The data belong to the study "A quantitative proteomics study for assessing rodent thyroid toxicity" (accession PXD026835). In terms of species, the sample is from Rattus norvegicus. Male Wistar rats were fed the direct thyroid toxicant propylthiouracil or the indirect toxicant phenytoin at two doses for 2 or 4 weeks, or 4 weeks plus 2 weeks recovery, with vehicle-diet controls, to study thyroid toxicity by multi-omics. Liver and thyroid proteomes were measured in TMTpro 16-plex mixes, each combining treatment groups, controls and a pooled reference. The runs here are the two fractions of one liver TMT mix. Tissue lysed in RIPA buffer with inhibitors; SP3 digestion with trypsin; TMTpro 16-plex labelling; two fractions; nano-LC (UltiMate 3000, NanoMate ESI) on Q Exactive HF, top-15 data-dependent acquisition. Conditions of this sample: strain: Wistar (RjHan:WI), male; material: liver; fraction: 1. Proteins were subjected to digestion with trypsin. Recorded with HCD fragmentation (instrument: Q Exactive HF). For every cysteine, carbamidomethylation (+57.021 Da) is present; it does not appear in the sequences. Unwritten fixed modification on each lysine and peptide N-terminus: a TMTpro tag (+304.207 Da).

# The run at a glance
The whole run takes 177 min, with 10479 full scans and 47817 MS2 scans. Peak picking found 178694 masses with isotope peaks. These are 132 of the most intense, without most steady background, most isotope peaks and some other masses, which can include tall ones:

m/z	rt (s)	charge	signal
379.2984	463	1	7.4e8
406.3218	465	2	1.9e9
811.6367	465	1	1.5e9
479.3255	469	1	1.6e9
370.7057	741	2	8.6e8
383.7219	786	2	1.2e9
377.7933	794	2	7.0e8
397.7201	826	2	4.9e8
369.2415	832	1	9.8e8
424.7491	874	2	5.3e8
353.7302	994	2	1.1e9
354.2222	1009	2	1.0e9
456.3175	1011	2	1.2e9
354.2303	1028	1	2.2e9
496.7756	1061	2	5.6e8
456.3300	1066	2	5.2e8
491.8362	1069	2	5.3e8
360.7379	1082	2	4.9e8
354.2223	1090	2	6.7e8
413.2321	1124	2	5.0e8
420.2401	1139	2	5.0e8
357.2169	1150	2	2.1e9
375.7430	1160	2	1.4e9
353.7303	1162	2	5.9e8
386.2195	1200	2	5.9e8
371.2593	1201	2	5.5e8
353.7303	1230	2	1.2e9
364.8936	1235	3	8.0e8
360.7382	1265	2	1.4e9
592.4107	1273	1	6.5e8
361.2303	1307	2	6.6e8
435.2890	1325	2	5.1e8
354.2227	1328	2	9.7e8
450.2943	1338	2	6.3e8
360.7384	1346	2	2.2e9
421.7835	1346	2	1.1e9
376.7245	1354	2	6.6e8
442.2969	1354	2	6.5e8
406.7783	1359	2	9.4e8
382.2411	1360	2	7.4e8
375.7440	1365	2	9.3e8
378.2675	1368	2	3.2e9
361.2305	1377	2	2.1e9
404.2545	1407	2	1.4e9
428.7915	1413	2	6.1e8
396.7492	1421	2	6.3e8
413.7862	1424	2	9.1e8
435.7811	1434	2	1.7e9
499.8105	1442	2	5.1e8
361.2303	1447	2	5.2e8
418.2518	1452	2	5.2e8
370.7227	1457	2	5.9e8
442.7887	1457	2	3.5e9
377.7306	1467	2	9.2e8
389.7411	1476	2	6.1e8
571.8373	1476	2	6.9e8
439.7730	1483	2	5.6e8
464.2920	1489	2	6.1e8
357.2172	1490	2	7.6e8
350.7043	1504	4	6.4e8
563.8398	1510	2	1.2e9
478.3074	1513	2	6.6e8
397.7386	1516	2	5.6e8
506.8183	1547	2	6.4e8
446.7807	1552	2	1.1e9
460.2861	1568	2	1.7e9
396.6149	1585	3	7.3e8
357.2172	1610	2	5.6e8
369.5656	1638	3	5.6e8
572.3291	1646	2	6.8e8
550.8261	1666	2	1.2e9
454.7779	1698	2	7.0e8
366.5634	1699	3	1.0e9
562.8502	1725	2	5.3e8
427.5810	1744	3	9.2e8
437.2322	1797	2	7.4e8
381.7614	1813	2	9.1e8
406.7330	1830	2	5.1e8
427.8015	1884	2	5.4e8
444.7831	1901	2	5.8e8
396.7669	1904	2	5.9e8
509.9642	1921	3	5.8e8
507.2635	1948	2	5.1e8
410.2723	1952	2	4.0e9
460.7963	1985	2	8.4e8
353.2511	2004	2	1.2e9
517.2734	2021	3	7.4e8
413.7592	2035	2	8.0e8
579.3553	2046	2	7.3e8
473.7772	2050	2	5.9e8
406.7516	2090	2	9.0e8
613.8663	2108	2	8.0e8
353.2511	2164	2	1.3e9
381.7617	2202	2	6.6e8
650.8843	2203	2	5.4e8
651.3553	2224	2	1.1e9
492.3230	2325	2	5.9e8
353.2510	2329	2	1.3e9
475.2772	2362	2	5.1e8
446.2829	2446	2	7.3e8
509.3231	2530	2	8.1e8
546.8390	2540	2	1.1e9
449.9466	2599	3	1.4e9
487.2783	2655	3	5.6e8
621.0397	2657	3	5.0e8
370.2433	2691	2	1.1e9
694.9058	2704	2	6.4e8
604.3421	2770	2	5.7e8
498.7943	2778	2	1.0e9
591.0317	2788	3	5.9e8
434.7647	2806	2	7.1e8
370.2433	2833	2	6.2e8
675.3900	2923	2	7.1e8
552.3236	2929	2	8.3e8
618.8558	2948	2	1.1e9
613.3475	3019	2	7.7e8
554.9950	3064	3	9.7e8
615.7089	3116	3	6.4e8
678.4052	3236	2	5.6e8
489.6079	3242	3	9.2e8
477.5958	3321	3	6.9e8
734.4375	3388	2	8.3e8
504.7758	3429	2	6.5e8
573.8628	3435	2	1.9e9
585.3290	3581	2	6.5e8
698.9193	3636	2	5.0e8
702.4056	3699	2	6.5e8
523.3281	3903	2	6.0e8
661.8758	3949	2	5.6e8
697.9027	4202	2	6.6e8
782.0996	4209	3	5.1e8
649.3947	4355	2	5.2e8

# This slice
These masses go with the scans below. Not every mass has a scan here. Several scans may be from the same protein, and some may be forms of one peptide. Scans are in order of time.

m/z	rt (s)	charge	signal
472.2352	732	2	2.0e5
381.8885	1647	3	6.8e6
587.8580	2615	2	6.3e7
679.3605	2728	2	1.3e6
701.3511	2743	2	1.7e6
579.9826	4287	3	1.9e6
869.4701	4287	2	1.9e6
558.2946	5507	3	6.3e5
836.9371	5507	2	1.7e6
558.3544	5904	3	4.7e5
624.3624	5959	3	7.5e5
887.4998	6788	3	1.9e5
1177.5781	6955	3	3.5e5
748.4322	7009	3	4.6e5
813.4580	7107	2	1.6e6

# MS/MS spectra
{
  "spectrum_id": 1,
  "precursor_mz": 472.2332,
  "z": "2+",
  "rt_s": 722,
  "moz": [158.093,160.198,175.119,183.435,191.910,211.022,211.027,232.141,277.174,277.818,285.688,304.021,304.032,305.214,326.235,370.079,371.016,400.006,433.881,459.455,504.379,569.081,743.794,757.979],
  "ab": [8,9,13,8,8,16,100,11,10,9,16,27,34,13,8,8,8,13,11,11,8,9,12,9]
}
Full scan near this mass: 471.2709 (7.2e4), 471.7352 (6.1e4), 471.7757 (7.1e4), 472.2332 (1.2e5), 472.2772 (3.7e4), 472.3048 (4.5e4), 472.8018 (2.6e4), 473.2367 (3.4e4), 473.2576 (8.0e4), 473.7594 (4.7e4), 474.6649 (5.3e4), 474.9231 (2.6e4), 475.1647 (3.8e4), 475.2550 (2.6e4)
Candidate peptides: unassigned

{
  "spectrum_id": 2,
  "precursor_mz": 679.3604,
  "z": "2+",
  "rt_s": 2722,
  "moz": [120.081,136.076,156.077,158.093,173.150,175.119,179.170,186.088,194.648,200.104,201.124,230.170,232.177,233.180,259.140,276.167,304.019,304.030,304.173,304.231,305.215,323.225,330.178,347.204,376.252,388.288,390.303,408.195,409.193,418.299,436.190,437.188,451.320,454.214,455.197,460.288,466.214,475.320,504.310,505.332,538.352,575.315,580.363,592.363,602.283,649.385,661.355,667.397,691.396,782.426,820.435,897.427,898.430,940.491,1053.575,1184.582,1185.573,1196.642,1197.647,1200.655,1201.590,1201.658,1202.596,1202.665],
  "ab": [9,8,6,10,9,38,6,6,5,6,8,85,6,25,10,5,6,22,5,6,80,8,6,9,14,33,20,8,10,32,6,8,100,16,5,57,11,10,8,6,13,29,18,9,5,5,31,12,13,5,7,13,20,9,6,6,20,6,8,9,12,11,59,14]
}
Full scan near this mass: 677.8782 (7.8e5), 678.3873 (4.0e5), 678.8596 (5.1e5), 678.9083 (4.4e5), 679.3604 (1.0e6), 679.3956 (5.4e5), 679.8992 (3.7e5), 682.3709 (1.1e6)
Candidate peptides:
- AQYDDIATR at M+1: 99%
Annotated peaks: 305.22 is intact tag | 460.29 is y4 | 175.12 is y1 | 575.32 is y5 | 898.43 is b5 M+1 | 376.25 is b1 | 897.43 is b5 | 158.09 is y1-NH3 | 259.14 is y2-NH3 | 347.20 is y3 | 504.31 is b2 | 136.08 is Imm-Y | 330.18 is y3-NH3 | 276.17 is y2

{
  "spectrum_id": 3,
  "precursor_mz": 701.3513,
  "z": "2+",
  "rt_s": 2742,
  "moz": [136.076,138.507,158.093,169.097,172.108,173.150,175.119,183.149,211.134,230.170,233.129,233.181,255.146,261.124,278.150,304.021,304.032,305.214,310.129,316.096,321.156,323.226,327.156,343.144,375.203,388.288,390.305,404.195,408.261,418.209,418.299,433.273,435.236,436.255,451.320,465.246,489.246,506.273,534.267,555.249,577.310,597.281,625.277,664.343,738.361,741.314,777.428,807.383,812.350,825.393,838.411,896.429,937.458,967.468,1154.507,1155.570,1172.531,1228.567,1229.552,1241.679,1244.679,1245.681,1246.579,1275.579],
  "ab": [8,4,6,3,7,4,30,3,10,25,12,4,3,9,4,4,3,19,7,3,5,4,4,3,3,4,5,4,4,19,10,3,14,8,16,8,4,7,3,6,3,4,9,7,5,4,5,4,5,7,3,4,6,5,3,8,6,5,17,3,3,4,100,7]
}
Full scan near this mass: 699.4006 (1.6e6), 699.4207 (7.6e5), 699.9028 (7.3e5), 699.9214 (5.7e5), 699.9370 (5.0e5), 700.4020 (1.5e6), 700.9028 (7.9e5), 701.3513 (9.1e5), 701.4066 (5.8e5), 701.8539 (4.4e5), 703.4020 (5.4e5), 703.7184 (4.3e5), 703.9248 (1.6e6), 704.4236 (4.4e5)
Candidate peptides:
- CCISAAPYR: 99%
Annotated peaks: 175.12 is y1 | 418.21 is y3-NH3 | 305.21 is intact tag | 435.24 is y3 | 625.28 is b2 | 465.25 is b1 | 136.08 is Imm-Y | 506.27 is y4 | 825.39 is b4 | 664.34 is y6 | 158.09 is y1-NH3 | 937.46 is y8 | 738.36 is b3 | 321.16 is y2-NH3 | 967.47 is b6 | 777.43 is y7 | 896.43 is b5 | 807.38 is b4-H2O | 489.25 is y4-NH3 | 597.28 is a2 | 577.31 is y5

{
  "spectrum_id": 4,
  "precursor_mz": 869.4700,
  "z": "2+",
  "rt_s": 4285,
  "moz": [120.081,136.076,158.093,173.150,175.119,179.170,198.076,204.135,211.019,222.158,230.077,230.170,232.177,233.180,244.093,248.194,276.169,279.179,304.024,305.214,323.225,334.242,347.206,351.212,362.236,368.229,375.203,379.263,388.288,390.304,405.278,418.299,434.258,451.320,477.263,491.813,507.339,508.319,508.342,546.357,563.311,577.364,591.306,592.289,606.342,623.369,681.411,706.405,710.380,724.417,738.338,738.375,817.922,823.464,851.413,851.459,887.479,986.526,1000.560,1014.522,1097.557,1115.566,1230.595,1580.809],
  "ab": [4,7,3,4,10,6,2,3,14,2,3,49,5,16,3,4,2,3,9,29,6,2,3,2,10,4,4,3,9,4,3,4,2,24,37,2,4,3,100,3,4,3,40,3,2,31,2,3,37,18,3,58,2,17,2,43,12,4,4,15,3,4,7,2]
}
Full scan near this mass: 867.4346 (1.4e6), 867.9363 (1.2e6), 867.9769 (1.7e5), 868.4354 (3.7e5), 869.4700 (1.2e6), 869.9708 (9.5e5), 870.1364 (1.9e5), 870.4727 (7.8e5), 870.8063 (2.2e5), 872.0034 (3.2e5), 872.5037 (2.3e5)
Candidate peptides:
- GDNFLYTN[+0.9840]GK: 99%
Annotated peaks: 508.34 is y2 | 738.38 is b4 | 851.46 is b5 | 591.31 is b3 | 477.26 is b2 | 710.38 is a4 | 623.37 is y3 | 305.21 is intact tag | 451.32 is y1 | 724.42 is y4 | 823.46 is a5 | 1014.52 is b6 | 887.48 is y5 | 362.24 is b1 | 1230.60 is b8 | 136.08 is Imm-Y | 120.08 is Imm-F | 1000.56 is y6 | 563.31 is a3 | 375.20 is internal NFL | 1115.57 is b7 | 986.53 is a6 | 1097.56 is b7-H2O | 706.41 is y4-H2O | 230.08 is internal DN | 334.24 is a1 | 606.34 is y3-NH3

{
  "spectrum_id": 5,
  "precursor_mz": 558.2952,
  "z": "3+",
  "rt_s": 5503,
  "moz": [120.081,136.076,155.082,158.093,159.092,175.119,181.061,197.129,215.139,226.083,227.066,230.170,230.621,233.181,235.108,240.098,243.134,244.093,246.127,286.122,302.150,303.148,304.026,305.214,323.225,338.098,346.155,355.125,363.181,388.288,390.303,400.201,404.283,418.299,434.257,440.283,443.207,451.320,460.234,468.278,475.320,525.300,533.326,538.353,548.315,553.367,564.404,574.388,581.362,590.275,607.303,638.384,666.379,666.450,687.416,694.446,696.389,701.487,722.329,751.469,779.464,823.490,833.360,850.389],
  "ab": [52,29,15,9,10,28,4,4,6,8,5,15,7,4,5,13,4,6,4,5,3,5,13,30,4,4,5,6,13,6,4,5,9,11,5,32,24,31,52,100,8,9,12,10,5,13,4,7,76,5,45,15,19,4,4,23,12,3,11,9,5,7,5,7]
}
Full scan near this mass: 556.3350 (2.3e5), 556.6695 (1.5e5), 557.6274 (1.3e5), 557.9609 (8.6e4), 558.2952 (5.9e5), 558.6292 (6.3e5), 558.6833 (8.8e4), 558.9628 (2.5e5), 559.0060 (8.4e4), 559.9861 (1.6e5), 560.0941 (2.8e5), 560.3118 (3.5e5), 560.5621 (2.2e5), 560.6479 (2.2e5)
Candidate peptides:
- YLLEQDFPGMR: 99%
Annotated peaks: 468.28 is b1 | 581.36 is b2 | 460.23 is y4 | 120.08 is Imm-F | 607.30 is y5 | 440.28 is a1 | 305.21 is intact tag | 136.08 is Imm-Y | 175.12 is y1 | 443.21 is y4-NH3 | 694.45 is b3 | 155.08 is internal PG | 553.37 is a2 | 363.18 is y3 | 722.33 is y6 | 158.09 is y1-NH3 | 230.62 is y4^2+ | 850.39 is y7 | 823.49 is b4 | 215.14 is internal LE-CO | 244.09 is internal QD | 286.12 is internal PGM | 346.16 is y3-NH3 | 590.28 is y5-NH3 | 833.36 is y7-NH3 | 666.45 is a3 | 243.13 is internal LE | 302.15 is internal FPG

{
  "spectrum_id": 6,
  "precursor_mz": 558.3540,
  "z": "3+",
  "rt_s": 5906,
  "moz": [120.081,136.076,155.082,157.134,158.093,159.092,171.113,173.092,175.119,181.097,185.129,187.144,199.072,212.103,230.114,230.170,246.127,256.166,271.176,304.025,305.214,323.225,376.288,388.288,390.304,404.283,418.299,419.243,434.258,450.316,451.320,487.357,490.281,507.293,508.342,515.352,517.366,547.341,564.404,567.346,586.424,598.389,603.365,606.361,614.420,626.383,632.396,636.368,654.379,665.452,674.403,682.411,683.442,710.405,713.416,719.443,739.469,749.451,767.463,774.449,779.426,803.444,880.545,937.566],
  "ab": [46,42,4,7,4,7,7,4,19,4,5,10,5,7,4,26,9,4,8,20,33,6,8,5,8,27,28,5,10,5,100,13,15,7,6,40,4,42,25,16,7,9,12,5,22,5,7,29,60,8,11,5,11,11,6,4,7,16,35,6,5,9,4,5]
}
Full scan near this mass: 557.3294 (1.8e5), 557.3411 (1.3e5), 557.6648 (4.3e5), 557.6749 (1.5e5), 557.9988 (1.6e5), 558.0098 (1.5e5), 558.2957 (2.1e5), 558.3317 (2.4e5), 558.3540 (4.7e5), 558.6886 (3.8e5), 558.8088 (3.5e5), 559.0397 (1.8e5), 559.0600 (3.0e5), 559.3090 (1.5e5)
Candidate peptides:
- VYSILGATLK: 99%
Annotated peaks: 451.32 is y1 | 654.38 is b3 | 136.08 is Imm-Y | 767.46 is b4 | 305.21 is intact tag | 636.37 is b3-H2O | 404.28 is b1 | 564.40 is y2 | 567.35 is b2 | 749.45 is b4-H2O | 376.29 is a1 | 665.45 is y3 | 171.11 is internal LG | 739.47 is a4 | 212.10 is internal GAT-H2O | 626.38 is a3 | 937.57 is b6 | 230.11 is internal GAT | 880.55 is b5 | 155.08 is internal AT-H2O | 173.09 is internal AT

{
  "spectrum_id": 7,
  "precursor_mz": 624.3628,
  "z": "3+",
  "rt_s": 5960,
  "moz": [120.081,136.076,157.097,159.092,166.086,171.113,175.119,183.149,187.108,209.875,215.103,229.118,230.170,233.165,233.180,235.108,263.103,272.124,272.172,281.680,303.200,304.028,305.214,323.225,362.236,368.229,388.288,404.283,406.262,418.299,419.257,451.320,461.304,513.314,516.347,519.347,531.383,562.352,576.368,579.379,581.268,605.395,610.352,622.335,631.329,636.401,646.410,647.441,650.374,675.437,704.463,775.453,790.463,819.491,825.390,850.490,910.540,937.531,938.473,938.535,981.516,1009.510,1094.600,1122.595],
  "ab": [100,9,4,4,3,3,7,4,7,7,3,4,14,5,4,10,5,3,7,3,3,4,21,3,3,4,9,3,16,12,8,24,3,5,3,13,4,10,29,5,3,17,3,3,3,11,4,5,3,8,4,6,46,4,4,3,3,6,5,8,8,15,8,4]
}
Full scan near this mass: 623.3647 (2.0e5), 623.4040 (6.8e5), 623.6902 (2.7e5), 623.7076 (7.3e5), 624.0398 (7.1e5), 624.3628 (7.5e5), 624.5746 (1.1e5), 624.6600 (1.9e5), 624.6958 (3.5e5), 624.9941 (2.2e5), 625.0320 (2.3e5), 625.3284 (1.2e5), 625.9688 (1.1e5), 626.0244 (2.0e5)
Candidate peptides:
- LLDEFVSLHGPALR: 99%
Annotated peaks: 120.08 is Imm-F | 305.21 is intact tag | 418.30 is b1 | 175.12 is y1 | 775.45 is b4 | 513.31 is y5 | 646.41 is b3 | 531.38 is b2 | 850.49 is y8 | 650.37 is y6

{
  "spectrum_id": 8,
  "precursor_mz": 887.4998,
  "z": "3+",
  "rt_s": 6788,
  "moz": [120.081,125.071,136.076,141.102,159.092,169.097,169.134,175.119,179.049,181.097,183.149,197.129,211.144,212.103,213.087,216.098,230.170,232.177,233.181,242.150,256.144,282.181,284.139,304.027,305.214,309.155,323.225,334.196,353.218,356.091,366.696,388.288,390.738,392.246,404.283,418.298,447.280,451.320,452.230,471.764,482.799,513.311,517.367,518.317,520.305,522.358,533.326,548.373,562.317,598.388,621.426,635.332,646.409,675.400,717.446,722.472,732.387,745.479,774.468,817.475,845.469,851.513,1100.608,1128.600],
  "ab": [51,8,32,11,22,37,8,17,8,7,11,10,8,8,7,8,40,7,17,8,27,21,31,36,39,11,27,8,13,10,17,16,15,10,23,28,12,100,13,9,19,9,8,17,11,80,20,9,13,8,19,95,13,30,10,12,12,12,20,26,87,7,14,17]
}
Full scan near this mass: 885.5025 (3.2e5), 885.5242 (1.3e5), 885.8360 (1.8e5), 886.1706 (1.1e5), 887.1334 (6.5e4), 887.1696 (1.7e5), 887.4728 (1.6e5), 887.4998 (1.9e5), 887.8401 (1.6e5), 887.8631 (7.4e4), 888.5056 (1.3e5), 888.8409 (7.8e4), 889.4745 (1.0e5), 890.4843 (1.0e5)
Candidate peptides:
- SQDPLPWPALAN[+0.9840]TLETVAK: 85%
- none of these: 15%
Annotated peaks: 451.32 is y1 | 635.33 is b3 | 845.47 is b5 | 522.36 is y2 | 305.21 is intact tag | 817.48 is a5 | 159.09 is Imm-W | 282.18 is internal PAL | 533.33 is y7^2+ | 482.80 is y6^2+ | 621.43 is y3 | 1128.60 is b7 | 1100.61 is a7 | 353.22 is internal PALA | 452.23 is internal PWPA | 732.39 is b4 | 722.47 is y4 | 520.31 is b2 | 392.25 is b1 | 851.51 is y5

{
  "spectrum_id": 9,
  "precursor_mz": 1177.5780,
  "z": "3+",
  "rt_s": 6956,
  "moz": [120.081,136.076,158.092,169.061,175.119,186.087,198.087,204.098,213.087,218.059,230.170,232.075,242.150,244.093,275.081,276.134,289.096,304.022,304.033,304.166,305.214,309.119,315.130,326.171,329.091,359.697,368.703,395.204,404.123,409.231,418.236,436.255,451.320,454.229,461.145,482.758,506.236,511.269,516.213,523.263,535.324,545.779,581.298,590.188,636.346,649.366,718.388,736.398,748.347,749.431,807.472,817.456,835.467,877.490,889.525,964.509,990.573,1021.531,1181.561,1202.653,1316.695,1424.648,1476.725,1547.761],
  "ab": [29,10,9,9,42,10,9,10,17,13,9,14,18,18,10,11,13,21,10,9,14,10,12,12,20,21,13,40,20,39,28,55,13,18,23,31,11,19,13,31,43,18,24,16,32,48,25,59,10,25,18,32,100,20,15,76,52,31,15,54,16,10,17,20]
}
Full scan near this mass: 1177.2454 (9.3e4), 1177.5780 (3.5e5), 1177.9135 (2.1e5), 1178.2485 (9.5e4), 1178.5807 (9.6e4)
Candidate peptides:
- MVNSVEGCAGDALAGFVACNPDLQLLQGYR at M+1: 99%
Annotated peaks: 835.47 is b5 | 964.51 is b6 | 736.40 is b4 | 436.26 is b1 | 1202.65 is y10 | 990.57 is y8 | 649.37 is b3 | 535.32 is b2 | 175.12 is y1 | 395.20 is y3 | 636.35 is y5 | 817.46 is b5-H2O | 523.26 is y4 | 1021.53 is b7 | 120.08 is Imm-F | 749.43 is y6 | 718.39 is b4-H2O | 877.49 is y7 | 1547.76 is y13 | 404.12 is internal CAGD | 242.15 is internal LQ | 244.09 is internal AGD | 807.47 is a5 | 454.23 is internal PDLQ | 213.09 is internal PD | 1476.73 is y12 | 1316.70 is y11 | 1181.56 is b8 | 305.21 is intact tag | 232.08 is internal CA | 289.10 is internal GCA | 218.06 is internal GC | 315.13 is internal AGDA | 326.17 is internal PDL | 506.24 is y4-NH3 | 276.13 is internal AGF | 186.09 is internal QG | 275.08 is internal CN | 136.08 is Imm-Y | 1424.65 is b11 | 304.17 is internal GFV | 158.09 is y1-NH3

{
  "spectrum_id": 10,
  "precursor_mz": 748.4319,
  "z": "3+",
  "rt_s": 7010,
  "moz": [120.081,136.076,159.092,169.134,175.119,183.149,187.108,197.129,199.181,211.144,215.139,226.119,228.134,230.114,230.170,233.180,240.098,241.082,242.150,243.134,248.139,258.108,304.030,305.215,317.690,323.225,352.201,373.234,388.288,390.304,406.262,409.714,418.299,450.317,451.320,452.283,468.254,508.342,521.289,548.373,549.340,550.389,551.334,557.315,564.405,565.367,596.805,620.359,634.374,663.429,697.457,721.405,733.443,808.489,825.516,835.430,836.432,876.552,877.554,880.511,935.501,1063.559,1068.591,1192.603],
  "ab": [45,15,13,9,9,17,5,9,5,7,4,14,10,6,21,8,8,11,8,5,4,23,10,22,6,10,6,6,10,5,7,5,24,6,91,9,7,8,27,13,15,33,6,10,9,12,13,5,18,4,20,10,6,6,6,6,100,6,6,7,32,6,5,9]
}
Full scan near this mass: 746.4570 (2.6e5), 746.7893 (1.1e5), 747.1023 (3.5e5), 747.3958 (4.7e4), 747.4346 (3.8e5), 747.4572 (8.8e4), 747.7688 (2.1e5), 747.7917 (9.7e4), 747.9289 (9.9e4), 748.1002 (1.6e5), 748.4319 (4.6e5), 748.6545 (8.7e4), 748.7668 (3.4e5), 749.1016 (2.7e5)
Candidate peptides:
- TDLSDVQELLQFVK: 99%
Annotated peaks: 836.43 is b5 | 451.32 is y1 | 120.08 is Imm-F | 550.39 is y2 | 935.50 is b6 | 521.29 is b2 | 258.11 is internal QE | 305.22 is intact tag | 697.46 is y3 | 634.37 is b3 | 721.41 is b4 | 228.13 is internal VQ | 1192.60 is b8 | 242.15 is internal LQ | 240.10 is internal QE-H2O | 406.26 is b1 | 825.52 is y4 | 1063.56 is b7 | 808.49 is y4-NH3 | 230.11 is internal QE-CO | 243.13 is internal EL | 215.14 is internal EL-CO

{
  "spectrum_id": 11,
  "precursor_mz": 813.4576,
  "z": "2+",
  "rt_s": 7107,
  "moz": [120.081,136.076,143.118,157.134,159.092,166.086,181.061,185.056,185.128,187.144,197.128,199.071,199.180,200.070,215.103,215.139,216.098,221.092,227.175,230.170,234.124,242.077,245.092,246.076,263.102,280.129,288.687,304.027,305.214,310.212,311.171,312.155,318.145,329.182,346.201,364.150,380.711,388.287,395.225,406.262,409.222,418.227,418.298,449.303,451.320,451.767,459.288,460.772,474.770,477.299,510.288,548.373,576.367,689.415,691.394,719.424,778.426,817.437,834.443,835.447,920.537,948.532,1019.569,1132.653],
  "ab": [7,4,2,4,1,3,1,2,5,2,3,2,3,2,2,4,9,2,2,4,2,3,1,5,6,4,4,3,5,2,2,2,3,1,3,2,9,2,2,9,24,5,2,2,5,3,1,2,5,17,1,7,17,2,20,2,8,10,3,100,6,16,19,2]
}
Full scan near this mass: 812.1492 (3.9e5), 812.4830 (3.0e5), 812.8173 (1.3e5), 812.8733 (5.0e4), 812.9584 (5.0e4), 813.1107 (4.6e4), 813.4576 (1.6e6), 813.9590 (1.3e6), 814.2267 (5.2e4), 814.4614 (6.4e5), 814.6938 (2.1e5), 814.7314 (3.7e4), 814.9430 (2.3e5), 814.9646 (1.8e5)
Candidate peptides: no confident match

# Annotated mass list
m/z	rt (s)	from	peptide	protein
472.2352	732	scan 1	not assigned	-
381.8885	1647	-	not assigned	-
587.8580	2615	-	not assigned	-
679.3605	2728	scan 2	AQYDDIATR at M+1	-
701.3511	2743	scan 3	CCISAAPYR	-
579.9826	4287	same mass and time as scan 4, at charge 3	GDNFLYTN[+0.9840]GK	Wdr1
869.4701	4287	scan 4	GDNFLYTN[+0.9840]GK	Wdr1
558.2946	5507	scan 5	YLLEQDFPGMR	Ehd3
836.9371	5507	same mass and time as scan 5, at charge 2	YLLEQDFPGMR	Ehd3
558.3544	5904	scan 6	VYSILGATLK	Wdr1
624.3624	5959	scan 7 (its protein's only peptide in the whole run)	LLDEFVSLHGPALR	Ttll12 (rests on one peptide)
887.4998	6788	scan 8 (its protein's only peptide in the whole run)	SQDPLPWPALAN[+0.9840]TLETVAK	Ggt5 (rests on one peptide)
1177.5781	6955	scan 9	MVNSVEGCAGDALAGFVACNPDLQLLQGYR at M+1	Tkfc
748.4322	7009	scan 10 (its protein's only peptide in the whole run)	TDLSDVQELLQFVK	Poglut1 (rests on one peptide)
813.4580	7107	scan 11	not assigned	-

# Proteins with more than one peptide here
- Scans 4 and 6: 2 peptides of WD repeat-containing protein 1 (Wdr1, Q5RKI0). These scans cover residues 29-38 and 471-480 of its 606 residues.